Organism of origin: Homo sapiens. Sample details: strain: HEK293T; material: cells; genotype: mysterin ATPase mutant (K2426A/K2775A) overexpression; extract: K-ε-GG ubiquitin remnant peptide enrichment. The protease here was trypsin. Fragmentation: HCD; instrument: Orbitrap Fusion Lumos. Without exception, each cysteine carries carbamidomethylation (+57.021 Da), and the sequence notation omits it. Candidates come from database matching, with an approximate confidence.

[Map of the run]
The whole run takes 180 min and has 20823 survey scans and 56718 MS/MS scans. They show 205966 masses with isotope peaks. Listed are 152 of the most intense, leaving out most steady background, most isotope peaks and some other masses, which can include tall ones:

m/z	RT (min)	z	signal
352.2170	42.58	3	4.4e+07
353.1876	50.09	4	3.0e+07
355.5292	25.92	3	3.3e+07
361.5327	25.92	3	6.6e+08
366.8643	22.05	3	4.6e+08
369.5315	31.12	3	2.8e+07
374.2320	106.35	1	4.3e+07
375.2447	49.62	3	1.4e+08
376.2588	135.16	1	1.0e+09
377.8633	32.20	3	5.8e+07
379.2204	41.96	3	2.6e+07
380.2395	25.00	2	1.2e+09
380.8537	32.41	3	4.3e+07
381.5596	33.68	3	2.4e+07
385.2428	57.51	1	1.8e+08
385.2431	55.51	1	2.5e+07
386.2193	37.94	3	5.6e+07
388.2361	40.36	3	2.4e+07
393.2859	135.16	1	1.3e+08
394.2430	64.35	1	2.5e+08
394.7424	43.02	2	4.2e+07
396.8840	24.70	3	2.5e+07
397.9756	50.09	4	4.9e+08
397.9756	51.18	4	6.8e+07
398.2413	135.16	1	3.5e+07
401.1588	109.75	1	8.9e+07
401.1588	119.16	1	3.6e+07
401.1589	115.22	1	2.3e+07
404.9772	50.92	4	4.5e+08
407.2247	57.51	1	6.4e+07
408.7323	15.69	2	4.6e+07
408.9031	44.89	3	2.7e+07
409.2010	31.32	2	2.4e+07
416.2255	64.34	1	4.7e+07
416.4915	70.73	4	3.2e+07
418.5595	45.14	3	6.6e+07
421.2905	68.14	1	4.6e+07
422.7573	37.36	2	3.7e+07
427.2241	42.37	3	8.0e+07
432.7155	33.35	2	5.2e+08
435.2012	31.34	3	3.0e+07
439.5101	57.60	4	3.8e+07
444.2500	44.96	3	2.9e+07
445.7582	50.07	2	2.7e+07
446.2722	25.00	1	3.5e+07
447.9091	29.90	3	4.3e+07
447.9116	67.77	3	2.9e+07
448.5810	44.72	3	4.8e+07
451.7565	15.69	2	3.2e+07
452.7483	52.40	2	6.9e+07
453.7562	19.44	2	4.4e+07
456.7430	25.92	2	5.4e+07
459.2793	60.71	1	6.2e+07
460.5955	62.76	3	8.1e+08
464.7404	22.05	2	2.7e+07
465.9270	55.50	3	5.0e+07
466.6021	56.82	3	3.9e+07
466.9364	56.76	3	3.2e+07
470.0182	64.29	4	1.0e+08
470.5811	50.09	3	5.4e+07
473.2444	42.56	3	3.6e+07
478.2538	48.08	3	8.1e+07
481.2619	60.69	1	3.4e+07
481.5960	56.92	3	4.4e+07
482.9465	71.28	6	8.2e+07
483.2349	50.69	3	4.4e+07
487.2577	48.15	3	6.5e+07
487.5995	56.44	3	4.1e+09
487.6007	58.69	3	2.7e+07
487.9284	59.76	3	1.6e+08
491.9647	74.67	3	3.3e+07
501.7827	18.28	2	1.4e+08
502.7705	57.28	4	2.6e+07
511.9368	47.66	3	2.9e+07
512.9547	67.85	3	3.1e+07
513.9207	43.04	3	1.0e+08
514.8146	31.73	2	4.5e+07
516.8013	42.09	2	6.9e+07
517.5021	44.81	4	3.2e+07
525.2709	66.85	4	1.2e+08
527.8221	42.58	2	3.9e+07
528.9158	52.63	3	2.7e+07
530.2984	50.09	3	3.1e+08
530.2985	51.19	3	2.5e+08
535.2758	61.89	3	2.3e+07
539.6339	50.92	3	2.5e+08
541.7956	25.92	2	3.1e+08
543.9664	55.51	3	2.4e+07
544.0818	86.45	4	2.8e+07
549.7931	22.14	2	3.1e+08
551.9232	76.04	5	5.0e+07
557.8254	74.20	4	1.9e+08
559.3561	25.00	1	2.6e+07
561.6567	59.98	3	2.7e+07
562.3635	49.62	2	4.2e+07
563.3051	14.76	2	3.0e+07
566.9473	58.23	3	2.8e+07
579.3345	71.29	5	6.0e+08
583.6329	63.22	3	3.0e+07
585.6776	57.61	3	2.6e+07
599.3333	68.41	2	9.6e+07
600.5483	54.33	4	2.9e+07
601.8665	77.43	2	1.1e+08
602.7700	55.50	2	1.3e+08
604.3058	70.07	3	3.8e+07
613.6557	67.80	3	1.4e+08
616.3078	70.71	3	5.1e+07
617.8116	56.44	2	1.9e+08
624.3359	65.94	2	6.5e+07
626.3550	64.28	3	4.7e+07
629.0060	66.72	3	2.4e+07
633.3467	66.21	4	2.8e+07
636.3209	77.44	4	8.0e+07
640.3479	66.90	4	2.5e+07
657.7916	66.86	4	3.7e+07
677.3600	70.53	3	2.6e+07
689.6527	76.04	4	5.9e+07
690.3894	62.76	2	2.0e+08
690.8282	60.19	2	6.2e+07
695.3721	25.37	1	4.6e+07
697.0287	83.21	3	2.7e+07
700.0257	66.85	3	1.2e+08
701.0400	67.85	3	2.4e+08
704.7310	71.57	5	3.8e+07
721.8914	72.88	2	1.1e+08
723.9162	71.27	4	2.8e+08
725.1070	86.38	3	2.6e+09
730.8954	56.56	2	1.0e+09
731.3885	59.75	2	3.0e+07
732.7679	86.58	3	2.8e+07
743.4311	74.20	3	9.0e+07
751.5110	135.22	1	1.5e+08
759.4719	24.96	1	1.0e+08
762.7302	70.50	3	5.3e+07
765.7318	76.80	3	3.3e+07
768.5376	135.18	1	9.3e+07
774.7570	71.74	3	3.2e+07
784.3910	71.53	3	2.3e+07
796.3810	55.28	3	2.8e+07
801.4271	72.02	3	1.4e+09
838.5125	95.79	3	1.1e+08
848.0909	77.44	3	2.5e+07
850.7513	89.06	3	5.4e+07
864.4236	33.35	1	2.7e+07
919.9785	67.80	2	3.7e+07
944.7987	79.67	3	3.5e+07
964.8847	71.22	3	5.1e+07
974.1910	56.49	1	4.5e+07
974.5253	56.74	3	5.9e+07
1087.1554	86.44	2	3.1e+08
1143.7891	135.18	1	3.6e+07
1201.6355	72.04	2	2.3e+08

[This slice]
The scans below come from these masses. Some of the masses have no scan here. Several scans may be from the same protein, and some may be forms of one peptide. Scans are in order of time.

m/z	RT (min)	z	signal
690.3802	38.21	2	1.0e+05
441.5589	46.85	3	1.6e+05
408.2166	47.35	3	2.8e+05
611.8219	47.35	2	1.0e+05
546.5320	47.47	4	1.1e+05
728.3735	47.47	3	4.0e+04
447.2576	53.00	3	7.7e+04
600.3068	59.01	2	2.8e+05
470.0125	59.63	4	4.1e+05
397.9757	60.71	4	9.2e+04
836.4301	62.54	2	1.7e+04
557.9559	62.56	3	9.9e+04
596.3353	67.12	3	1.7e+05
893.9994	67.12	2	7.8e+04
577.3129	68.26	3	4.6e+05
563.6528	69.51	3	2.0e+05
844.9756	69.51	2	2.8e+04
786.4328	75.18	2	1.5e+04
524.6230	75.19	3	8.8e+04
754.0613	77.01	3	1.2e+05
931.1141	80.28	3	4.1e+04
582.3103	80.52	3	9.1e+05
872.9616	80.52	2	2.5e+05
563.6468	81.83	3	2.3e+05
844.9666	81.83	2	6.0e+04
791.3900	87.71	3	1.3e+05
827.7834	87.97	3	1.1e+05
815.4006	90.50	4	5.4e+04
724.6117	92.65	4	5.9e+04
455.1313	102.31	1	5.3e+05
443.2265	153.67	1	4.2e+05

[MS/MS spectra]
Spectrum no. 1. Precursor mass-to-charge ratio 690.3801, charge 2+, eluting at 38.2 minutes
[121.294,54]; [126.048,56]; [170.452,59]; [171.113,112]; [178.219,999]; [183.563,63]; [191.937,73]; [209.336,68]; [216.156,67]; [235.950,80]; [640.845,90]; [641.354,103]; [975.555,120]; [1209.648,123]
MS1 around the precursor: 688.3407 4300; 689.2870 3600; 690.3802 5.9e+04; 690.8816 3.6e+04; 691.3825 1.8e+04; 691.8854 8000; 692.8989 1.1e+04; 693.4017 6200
Top candidate: VAAYDKLEK[+114.0429]TK
Confidence in the match: 0.50
Other candidates: VAAYDK[+114.0429]LEKTK (prob. 0.35)
These differ only in where the modification sits.
Protein: Myosin-9 (MYH9, P35579)
Fragment ions (best match):
ion	m/z
y7	975.555
y9	1209.648
y10^2	640.845
b2	171.113

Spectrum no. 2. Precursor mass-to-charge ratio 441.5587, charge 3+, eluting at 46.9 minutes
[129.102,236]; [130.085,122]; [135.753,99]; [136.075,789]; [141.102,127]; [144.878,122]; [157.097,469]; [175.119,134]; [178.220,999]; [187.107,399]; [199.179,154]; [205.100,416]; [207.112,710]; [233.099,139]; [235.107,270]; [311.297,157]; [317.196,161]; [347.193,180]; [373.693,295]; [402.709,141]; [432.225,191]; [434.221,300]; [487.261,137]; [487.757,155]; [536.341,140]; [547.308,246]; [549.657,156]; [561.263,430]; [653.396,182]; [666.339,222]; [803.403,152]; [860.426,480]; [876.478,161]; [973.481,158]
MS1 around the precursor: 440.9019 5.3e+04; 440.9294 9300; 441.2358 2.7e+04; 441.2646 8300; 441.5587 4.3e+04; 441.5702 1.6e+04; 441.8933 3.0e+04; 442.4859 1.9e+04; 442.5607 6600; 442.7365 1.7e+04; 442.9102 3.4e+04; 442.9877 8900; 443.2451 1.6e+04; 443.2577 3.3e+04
Top candidate: TMDVSK[+114.0429]LSAEK
Confidence in the match: 0.99
Protein: Proteasome subunit alpha type-4 (PSMA4, P25789)
Fragment ions:
ion	m/z
y3	347.193
y4	434.221
y5	547.308
y7	876.478
y1-H2O	129.102
y1-NH3	130.085
a2	205.100

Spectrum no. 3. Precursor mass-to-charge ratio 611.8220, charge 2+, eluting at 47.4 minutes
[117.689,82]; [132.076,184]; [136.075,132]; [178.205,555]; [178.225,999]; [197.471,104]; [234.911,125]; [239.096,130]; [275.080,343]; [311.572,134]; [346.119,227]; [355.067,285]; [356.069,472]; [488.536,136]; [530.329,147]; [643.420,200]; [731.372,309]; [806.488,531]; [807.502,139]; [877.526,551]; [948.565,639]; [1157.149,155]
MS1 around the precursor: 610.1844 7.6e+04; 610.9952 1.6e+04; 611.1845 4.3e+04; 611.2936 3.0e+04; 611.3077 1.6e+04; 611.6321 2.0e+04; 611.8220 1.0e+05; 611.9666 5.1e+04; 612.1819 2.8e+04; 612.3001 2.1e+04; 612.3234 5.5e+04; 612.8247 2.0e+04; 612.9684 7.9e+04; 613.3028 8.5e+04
Top candidate: NCAAYLK[+114.0429]LR
Confidence in the match: 0.99
Protein: Myosin-9 (MYH9, P35579) (or a close relative)
Fragment ions:
ion	m/z
y4	643.420
y5	806.488
y6	877.526
y7	948.565
b2	275.080
b3	346.119
Y immonium	136.075

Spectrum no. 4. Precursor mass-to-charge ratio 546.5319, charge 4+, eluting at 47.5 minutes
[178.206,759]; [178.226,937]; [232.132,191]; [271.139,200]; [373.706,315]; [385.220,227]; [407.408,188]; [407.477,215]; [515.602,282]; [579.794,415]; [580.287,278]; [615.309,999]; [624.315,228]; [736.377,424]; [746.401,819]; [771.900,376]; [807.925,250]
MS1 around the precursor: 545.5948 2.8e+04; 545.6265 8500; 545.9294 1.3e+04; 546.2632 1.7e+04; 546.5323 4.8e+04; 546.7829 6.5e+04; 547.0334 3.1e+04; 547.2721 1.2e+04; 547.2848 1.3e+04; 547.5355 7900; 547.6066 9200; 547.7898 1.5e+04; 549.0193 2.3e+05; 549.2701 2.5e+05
Top candidate: QAGLEAAAK[+114.0429]ATSSHPNSTSLK
Confidence in the match: 0.90
Protein: E3 ubiquitin/ISG15 ligase TRIM25 (TRIM25, Q14258)
Fragment ions:
ion	m/z
y7	746.401
y7^2	373.706
y11^2	579.794
y12^2	615.309
y13^2	736.377
y14^2	771.900
internal-AAK[+114.0429]	385.220

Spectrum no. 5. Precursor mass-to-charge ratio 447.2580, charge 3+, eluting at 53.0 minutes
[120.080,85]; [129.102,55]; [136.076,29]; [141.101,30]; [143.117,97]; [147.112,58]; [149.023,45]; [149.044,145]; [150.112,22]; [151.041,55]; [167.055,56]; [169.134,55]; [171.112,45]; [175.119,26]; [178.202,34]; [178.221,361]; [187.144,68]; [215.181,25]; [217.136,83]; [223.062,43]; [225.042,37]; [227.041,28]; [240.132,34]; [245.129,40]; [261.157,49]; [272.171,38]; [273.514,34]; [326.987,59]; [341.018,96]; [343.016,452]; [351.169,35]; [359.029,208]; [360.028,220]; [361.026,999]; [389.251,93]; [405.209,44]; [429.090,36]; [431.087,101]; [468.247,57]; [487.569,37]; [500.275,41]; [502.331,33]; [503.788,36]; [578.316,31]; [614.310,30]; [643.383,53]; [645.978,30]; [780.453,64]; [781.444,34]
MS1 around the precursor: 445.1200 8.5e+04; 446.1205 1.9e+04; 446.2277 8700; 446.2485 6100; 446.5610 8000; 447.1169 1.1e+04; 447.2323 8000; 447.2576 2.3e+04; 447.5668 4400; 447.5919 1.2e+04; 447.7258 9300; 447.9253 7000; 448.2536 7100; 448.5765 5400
Top candidate: [-17.0265]-QKEVEQLIK[+114.0429]K
Confidence in the match: 0.75
Other candidates: [-17.0265]-QKEVEQLIKK[+114.0429] (prob. 0.15)
These differ only in where the modification sits.
Protein: Proteasome subunit alpha type-4 (PSMA4, P25789)
Fragment ions (best match):
ion	m/z
y1	147.112
y2	389.251
y3	502.331
b2	240.132
b4	468.247
y1-H2O	129.102
b3-H2O	351.169

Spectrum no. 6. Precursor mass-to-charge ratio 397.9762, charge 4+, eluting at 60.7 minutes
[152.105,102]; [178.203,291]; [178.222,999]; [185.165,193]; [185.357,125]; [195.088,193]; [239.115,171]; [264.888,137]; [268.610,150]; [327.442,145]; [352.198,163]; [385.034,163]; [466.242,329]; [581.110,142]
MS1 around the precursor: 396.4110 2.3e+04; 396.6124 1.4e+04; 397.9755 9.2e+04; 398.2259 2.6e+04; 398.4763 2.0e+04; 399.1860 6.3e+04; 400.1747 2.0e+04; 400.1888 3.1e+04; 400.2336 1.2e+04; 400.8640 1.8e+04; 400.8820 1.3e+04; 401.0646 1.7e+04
Top candidate: THLQHLRWK[+114.0429]GAK
Confidence in the match: 0.50
Other candidates: THLQHLRWKGAK[+114.0429] (prob. 0.05)
These differ only in where the modification sits.
Protein: Synaptotagmin-like protein 3 (SYTL3, Q4VX76), if the peptide is right
Fragment ions (best match):
ion	m/z
b2	239.115
b3	352.198

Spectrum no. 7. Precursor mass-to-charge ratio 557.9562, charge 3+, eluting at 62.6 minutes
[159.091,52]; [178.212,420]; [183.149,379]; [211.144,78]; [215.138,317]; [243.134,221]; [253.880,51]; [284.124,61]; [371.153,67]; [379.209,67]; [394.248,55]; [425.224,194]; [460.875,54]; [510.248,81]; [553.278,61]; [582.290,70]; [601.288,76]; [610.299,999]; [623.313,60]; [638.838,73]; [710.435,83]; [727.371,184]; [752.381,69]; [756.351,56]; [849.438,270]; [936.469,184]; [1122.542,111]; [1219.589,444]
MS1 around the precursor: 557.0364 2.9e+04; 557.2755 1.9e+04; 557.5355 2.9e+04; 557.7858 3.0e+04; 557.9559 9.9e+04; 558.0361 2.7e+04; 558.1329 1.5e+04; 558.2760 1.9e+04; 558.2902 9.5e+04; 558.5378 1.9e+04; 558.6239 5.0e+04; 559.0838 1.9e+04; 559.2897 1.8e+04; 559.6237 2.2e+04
Top candidate: IEPIPGESPK[+114.0429]MFGR
Confidence in the match: 0.99
Protein: Eukaryotic translation initiation factor 5B (EIF5B, O60841)
Fragment ions:
ion	m/z
y3	379.209
y4	510.248
y5	752.381
y6	849.438
y6^2	425.224
y7	936.469
y9	1122.542
y10	1219.589
y10^2	610.299
b2	243.134
y10-H2O^2	601.288
a2	215.138
internal-PI-CO	183.149
internal-PI	211.144
internal-PGE	284.124
internal-PGES	371.153

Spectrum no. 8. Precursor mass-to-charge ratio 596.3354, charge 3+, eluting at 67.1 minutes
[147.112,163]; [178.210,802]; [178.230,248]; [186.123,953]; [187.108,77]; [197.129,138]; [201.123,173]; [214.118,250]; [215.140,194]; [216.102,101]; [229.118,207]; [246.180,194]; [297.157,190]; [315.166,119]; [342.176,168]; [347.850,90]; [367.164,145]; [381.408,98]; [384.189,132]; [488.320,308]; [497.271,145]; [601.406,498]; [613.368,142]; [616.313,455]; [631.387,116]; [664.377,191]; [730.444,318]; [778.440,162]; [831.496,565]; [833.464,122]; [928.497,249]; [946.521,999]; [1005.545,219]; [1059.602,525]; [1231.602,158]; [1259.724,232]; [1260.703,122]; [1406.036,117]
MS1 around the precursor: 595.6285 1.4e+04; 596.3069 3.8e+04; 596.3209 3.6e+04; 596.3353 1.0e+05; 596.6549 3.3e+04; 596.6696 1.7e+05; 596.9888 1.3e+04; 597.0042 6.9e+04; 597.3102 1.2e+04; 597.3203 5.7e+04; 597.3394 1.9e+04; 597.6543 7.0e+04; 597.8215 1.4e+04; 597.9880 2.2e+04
Top candidate: NVQSVSIIDTELK[+114.0429]VK
Confidence in the match: 0.99
Protein: Pachytene checkpoint protein 2 homolog (TRIP13, Q15645)
Fragment ions:
ion	m/z
y1	147.112
y2	246.180
y3	488.320
y4	601.406
y5	730.444
y6	831.496
y7	946.521
y8	1059.602
y10	1259.724
b2	214.118
b3	342.176
y7-H2O	928.497
y13-H2O^2	778.440
a2	186.123
internal-SV	187.108
internal-SI	201.123
internal-ID	229.118
internal-VQS-H2O	297.157
internal-VQS	315.166

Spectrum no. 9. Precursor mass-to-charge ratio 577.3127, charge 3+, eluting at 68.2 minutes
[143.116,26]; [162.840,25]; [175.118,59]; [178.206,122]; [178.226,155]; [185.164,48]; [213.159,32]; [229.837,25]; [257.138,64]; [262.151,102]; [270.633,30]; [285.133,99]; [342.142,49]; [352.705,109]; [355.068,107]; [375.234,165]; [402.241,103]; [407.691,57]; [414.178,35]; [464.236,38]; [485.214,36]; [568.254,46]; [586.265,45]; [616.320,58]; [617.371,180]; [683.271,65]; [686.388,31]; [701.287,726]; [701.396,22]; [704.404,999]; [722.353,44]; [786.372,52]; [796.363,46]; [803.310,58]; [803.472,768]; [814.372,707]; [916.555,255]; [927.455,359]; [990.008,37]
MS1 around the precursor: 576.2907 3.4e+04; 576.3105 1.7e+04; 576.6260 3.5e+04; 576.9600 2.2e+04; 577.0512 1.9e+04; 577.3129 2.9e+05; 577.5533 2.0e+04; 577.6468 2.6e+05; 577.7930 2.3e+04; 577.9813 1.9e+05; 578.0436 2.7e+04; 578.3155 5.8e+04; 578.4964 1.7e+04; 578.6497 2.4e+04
Top candidate: HFEATDILVSK[+114.0429]ISR
Confidence in the match: 0.99
Protein: Eukaryotic translation initiation factor 5B (EIF5B, O60841)
Fragment ions:
ion	m/z
y1	175.118
y2	262.151
y3	375.234
y4	617.371
y5	704.404
y5^2	352.705
y6	803.472
y6^2	402.241
y7	916.555
b2	285.133
b3	414.178
b4	485.214
b5	586.265
b6	701.287
b7	814.372
b7^2	407.691
b8	927.455
b8^2	464.236
y5-H2O	686.388
b5-H2O	568.254
b6-H2O	683.271
b6-H2O^2	342.142
b7-H2O	796.363
a2	257.138
a7	786.372
internal-LV-CO	185.164
internal-LV	213.159

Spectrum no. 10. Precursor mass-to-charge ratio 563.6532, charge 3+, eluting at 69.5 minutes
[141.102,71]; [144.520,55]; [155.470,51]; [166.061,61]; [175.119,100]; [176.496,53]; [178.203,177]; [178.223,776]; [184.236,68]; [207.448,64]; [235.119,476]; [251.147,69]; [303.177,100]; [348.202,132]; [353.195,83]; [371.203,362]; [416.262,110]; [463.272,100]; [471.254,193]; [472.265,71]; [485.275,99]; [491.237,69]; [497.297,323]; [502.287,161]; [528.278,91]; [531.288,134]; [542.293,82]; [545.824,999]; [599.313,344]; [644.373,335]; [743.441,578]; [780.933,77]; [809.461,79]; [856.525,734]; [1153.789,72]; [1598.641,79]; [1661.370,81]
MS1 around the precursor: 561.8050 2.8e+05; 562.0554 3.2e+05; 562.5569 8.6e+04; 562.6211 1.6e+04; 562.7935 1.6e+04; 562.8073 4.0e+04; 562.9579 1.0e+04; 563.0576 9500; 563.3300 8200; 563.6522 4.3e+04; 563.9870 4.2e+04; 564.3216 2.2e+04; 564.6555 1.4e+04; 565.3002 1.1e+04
Top candidate: AGK[+114.0429]LDPHLVLDQLR
Confidence in the match: 0.99
Protein: Myosin-9 (MYH9, P35579) (or a close relative)
Fragment ions:
ion	m/z
y1	175.119
y3	416.262
y4	531.288
y5	644.373
y6	743.441
y7	856.525
y8^2	497.297
y9^2	545.824
y13^2	809.461
b3	371.203
b5	599.313
b3-H2O	353.195
internal-PH	235.119
internal-PHL	348.202
internal-K[+114.0429]LD	471.254
internal-GK[+114.0429]LD	528.278

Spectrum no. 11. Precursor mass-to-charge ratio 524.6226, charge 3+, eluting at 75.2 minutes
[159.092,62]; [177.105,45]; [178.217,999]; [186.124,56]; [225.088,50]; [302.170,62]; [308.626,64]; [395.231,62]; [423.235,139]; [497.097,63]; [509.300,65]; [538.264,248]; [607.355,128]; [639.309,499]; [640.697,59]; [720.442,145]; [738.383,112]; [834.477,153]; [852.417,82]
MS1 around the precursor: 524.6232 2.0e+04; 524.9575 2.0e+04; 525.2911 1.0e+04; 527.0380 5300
Top candidate: VSHLLGINVTDFTR
Confidence in the match: 0.90
Protein: Myosin-9 (MYH9, P35579)
Fragment ions:
ion	m/z
y3	423.235
y4	538.264
y5	639.309
y6	738.383
y7	852.417
b6	607.355
b7	720.442
b8	834.477
b10-NH3^2	509.300

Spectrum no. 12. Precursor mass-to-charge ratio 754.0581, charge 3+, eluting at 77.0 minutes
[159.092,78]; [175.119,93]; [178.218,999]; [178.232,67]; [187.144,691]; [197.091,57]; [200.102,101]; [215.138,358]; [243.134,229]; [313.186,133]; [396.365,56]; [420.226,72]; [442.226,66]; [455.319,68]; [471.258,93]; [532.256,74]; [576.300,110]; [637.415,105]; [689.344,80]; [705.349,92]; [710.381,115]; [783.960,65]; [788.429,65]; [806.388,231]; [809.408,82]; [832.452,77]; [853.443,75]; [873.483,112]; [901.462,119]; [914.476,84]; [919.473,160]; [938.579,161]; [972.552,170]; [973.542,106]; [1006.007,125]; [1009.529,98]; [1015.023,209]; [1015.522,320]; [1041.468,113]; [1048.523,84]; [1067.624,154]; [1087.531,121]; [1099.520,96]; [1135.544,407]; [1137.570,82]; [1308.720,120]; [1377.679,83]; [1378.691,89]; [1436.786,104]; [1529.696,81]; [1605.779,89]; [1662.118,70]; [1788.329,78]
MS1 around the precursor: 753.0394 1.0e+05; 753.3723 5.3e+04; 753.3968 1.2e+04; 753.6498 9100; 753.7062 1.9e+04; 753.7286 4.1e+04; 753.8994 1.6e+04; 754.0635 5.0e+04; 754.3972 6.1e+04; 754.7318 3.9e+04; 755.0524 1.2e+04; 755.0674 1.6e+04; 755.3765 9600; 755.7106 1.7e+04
Top candidate: LEAQLVDLK[+114.0429]SELTETQAEK at M+1
Confidence in the match: 0.65
Other candidates: LEAQ[+0.9840]LVDLK[+114.0429]SELTETQAEK (prob. 0.25)
Either deamidation, or the instrument picked a heavier isotope.
Protein: Golgi-associated PDZ and coiled-coil motif-containing protein (GOPC, Q9HD26)
Fragment ions (best match):
ion	m/z
y5	576.300
y6	705.349
y7	806.388
y8	919.473
y9	1048.523
y10	1135.544
y11	1377.679
y11^2	689.344
y13	1605.779
b2	243.134
b4	442.226
y8-H2O	901.462
b12-NH3	1436.786
a2	215.138
internal-AQL	313.186
internal-DLK[+114.0429]	471.258
y11 iso1	1378.691

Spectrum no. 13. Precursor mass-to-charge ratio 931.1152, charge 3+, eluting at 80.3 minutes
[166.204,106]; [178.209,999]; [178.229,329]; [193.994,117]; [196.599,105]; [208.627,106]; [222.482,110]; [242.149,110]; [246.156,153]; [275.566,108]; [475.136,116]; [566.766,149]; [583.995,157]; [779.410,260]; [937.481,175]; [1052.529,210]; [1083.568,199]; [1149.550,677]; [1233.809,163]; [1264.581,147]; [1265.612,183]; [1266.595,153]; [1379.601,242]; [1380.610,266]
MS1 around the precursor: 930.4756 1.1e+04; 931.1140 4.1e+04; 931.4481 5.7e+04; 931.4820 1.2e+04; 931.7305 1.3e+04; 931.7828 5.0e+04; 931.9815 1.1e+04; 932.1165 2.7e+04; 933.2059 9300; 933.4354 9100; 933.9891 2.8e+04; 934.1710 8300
Top candidate: LQEK[+114.0429]ELDLSELDDPDSAYLQEAR
Confidence in the match: 0.90
Protein: Death domain-associated protein 6 (DAXX, Q9UER7)
Fragment ions:
ion	m/z
y2	246.156
y6	779.410
y8	937.481
y10	1149.550
y11	1264.581
y12	1379.601
b2	242.149
b8	1083.568
y10-NH3^2	566.766
y21-H2O^2	1266.595
y12 iso1	1380.610

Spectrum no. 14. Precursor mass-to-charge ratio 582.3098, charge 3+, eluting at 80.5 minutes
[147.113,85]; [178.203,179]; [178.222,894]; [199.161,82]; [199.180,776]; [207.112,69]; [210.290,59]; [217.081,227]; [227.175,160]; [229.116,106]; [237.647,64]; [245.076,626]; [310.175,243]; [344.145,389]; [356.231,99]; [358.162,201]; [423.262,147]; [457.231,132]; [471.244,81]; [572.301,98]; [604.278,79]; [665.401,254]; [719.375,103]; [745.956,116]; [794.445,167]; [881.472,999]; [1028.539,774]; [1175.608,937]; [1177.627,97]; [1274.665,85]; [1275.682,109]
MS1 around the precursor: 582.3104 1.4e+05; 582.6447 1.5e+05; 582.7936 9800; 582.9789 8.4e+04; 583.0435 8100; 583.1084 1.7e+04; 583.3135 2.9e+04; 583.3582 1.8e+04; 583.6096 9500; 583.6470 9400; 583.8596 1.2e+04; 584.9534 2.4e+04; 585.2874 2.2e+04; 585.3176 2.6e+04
Top candidate: LLDEVFFSEK[+114.0429]IYK
Confidence in the match: 0.99
Protein: Proteasome subunit alpha type-4 (PSMA4, P25789)
Fragment ions:
ion	m/z
y1	147.113
y2	310.175
y3	423.262
y4	665.401
y5	794.445
y6	881.472
y7	1028.539
y8	1175.608
y9	1274.665
b2	227.175
b4	471.244
a2	199.180
internal-SE	217.081
internal-LD	229.116
internal-DE	245.076
internal-DEV	344.145
internal-K[+114.0429]I	356.231
internal-LDE	358.162
internal-LDEV	457.231
internal-SEK[+114.0429]I	572.301

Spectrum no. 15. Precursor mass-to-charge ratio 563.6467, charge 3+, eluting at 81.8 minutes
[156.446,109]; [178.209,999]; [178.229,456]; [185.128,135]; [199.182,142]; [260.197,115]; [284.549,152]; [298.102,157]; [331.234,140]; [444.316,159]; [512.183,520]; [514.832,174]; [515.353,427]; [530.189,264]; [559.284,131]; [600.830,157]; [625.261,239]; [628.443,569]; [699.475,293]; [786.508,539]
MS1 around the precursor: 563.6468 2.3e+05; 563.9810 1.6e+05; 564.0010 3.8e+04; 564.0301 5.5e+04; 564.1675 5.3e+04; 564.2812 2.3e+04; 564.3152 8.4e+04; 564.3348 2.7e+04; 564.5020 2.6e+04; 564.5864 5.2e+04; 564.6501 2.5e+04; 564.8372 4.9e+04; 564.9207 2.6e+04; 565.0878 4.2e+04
Top candidate: EGEMTLK[+114.0429]SALALAIK
Confidence in the match: 0.99
Protein: Proteasome subunit alpha type-4 (PSMA4, P25789)
Fragment ions:
ion	m/z
y2	260.197
y3	331.234
y4	444.316
y5	515.353
y6	628.443
y7	699.475
y8	786.508
y9^2	514.832
b3-H2O	298.102
b5-H2O	530.189
internal-AL	185.128

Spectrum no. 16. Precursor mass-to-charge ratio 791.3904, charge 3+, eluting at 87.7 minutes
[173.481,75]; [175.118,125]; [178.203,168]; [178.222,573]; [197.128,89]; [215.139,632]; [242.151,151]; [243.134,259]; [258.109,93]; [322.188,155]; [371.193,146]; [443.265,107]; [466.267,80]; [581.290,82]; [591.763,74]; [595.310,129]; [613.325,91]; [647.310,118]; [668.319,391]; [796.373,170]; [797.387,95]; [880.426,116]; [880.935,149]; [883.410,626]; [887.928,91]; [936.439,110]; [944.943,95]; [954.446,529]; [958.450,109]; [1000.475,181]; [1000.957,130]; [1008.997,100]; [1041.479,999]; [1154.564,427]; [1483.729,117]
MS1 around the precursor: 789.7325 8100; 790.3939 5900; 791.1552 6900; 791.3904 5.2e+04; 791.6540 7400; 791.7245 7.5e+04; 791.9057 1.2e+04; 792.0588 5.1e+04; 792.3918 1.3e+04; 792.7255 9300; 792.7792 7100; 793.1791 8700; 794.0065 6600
Top candidate: EILQEFESK[+114.0429]LSASQSCVFR
Confidence in the match: 0.99
Protein: DNA excision repair protein ERCC-6 (ERCC6, Q03468)
Fragment ions:
ion	m/z
y1	175.118
y2	322.188
y4	581.290
y5	668.319
y6	796.373
y7	883.410
y8	954.446
y9	1041.479
y10	1154.564
y12	1483.729
y14^2	880.426
y15^2	944.943
b2	243.134
b5	613.325
y8-H2O	936.439
b4-H2O	466.267
b5-H2O	595.310
b8-H2O	958.450
b15-NH3^2	887.928
a2	215.139
internal-LQ	242.151
internal-QE	258.109
internal-LQE	371.193
internal-SK[+114.0429]L	443.265
y14^2 iso1	880.935

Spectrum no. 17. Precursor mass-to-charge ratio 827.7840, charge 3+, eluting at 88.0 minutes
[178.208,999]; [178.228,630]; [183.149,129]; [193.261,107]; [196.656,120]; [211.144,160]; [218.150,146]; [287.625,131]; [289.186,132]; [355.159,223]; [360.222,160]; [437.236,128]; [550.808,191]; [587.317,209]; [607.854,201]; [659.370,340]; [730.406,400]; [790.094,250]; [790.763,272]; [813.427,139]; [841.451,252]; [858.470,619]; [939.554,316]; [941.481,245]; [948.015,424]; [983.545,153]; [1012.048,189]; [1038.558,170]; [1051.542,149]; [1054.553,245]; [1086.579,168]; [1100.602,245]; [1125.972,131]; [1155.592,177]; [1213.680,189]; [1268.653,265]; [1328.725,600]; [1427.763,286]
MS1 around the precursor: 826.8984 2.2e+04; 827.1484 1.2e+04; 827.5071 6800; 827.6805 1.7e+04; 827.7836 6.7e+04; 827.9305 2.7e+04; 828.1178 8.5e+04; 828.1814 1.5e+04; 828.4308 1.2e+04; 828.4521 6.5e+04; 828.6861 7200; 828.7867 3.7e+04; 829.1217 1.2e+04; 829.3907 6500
Top candidate: LPTFGAPEQLVDLK[+114.0429]QAGLEAAAK
Confidence in the match: 0.99
Protein: E3 ubiquitin/ISG15 ligase TRIM25 (TRIM25, Q14258)
Fragment ions:
ion	m/z
y2	218.150
y3	289.186
y4	360.222
y7	659.370
y8	730.406
y9	858.470
y10	1100.602
y10^2	550.808
y11	1213.680
y12	1328.725
y13	1427.763
y17^2	948.015
y18^2	983.545
y19^2	1012.048
b2	211.144
b6	587.317
b8	813.427
b9	941.481
b10	1054.553
b12	1268.653
y9-NH3	841.451
a2	183.149
internal-PEQ	355.159

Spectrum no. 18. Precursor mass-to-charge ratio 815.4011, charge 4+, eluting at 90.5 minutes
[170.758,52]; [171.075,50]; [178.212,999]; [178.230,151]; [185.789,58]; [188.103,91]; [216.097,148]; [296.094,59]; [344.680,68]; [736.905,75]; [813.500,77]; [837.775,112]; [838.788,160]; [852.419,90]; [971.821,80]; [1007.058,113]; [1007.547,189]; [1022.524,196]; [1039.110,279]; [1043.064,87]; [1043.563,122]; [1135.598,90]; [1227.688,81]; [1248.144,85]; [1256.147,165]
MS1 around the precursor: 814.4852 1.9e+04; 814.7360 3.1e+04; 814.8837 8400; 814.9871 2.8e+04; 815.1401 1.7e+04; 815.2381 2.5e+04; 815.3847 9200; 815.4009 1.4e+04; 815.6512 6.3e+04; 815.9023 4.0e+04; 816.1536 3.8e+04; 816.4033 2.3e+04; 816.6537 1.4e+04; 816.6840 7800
Top candidate: NTDQASMPDNTAAQK[+114.0429]VSHLLGINVTDFTR
Confidence in the match: 0.90
Protein: Myosin-9 (MYH9, P35579)
Fragment ions:
ion	m/z
y7	852.419
y9	1022.524
y10	1135.598
y13^2	736.905
y17^2	1007.058
y22^2	1256.147
y22^3	837.775
b2	216.097
a2	188.103

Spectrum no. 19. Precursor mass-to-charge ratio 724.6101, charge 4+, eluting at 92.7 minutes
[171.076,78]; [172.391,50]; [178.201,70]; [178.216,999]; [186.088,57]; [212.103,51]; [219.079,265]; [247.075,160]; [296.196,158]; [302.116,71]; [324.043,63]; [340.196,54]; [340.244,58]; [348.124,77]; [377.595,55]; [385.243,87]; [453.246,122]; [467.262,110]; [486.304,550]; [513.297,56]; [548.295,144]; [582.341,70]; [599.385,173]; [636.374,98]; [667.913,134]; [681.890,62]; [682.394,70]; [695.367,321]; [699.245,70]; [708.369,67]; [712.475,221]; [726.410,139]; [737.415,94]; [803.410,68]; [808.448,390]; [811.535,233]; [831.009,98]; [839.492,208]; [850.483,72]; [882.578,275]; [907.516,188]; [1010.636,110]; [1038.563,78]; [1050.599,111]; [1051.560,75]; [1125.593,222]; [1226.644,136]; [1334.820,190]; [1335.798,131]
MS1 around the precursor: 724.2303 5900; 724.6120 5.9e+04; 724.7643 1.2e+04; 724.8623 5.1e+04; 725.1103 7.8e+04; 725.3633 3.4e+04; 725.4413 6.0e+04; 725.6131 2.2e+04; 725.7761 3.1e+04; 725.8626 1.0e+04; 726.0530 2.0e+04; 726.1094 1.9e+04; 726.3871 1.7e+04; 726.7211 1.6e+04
Top candidate: DMTPLKPAEMQEANLTSMVLFMK[+114.0429]R
Confidence in the match: 0.90
Protein: Putative pre-mRNA-splicing factor ATP-dependent RNA helicase DHX32 (DHX32, Q7L7V1)
Fragment ions:
ion	m/z
y3	548.295
y4	695.367
y5	808.448
y6	907.516
y7	1038.563
y8	1125.593
y9	1226.644
b2	247.075
b3	348.124
a2	219.079
internal-PLKPAE	636.374

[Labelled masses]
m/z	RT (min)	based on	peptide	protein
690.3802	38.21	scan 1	VAAYDKLEK[+114.0429]TK (site uncertain)	MYH9
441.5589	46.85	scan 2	TMDVSK[+114.0429]LSAEK	PSMA4
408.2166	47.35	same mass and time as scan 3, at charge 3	NCAAYLK[+114.0429]LR	MYH9 (or a close relative)
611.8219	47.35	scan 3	NCAAYLK[+114.0429]LR	MYH9 (or a close relative)
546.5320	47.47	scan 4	QAGLEAAAK[+114.0429]ATSSHPNSTSLK	TRIM25
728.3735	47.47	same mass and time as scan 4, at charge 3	QAGLEAAAK[+114.0429]ATSSHPNSTSLK	TRIM25
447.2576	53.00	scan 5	[-17.0265]-QKEVEQLIK[+114.0429]K (site uncertain)	PSMA4
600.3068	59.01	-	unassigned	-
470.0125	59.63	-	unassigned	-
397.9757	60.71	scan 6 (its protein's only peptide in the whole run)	THLQHLRWK[+114.0429]GAK (uncertain)	SYTL3, if the peptide is right (rests on one peptide)
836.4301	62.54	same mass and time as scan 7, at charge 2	IEPIPGESPK[+114.0429]MFGR	EIF5B
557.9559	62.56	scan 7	IEPIPGESPK[+114.0429]MFGR	EIF5B
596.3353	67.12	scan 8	NVQSVSIIDTELK[+114.0429]VK	TRIP13
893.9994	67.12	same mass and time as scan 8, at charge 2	NVQSVSIIDTELK[+114.0429]VK	TRIP13
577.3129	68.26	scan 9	HFEATDILVSK[+114.0429]ISR	EIF5B
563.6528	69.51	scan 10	AGK[+114.0429]LDPHLVLDQLR	MYH9 (or a close relative)
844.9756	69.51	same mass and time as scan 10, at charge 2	AGK[+114.0429]LDPHLVLDQLR	MYH9 (or a close relative)
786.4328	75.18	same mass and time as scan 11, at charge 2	VSHLLGINVTDFTR	MYH9
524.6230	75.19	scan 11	VSHLLGINVTDFTR	MYH9
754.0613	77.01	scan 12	LEAQLVDLK[+114.0429]SELTETQAEK at M+1 (uncertain)	GOPC
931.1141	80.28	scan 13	LQEK[+114.0429]ELDLSELDDPDSAYLQEAR	DAXX
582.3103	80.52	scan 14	LLDEVFFSEK[+114.0429]IYK	PSMA4
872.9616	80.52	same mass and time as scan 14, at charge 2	LLDEVFFSEK[+114.0429]IYK	PSMA4
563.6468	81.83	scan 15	EGEMTLK[+114.0429]SALALAIK	PSMA4
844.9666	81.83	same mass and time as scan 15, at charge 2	EGEMTLK[+114.0429]SALALAIK	PSMA4
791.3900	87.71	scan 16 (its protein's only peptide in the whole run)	EILQEFESK[+114.0429]LSASQSCVFR	ERCC6 (rests on one peptide)
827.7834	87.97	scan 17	LPTFGAPEQLVDLK[+114.0429]QAGLEAAAK	TRIM25
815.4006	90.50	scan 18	NTDQASMPDNTAAQK[+114.0429]VSHLLGINVTDFTR	MYH9
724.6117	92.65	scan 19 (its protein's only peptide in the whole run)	DMTPLKPAEMQEANLTSMVLFMK[+114.0429]R	DHX32 (rests on one peptide)
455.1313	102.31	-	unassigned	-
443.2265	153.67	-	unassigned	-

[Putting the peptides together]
- Scans 1, 3, 10, 11 and 18: 5 peptides of Myosin-9 (MYH9, P35579). These scans cover residues 359-387, 680-693, 815-823 and 1405-1415 of its 1960 residues. 2 of the peptides could also come from a close relative.
- Scans 2, 5, 14 and 15: 4 peptides of Proteasome subunit alpha type-4 (PSMA4, P25789). These scans cover residues 55-67, 181-195, 200-210 and 230-239 of its 261 residues.
- Scans 4 and 17: 2 peptides of E3 ubiquitin/ISG15 ligase TRIM25 (TRIM25, Q14258). These scans cover residues 403-437 of its 630 residues.
- Scans 7 and 9: 2 peptides of Eukaryotic translation initiation factor 5B (EIF5B, O60841). These scans cover residues 1161-1188 of its 1220 residues.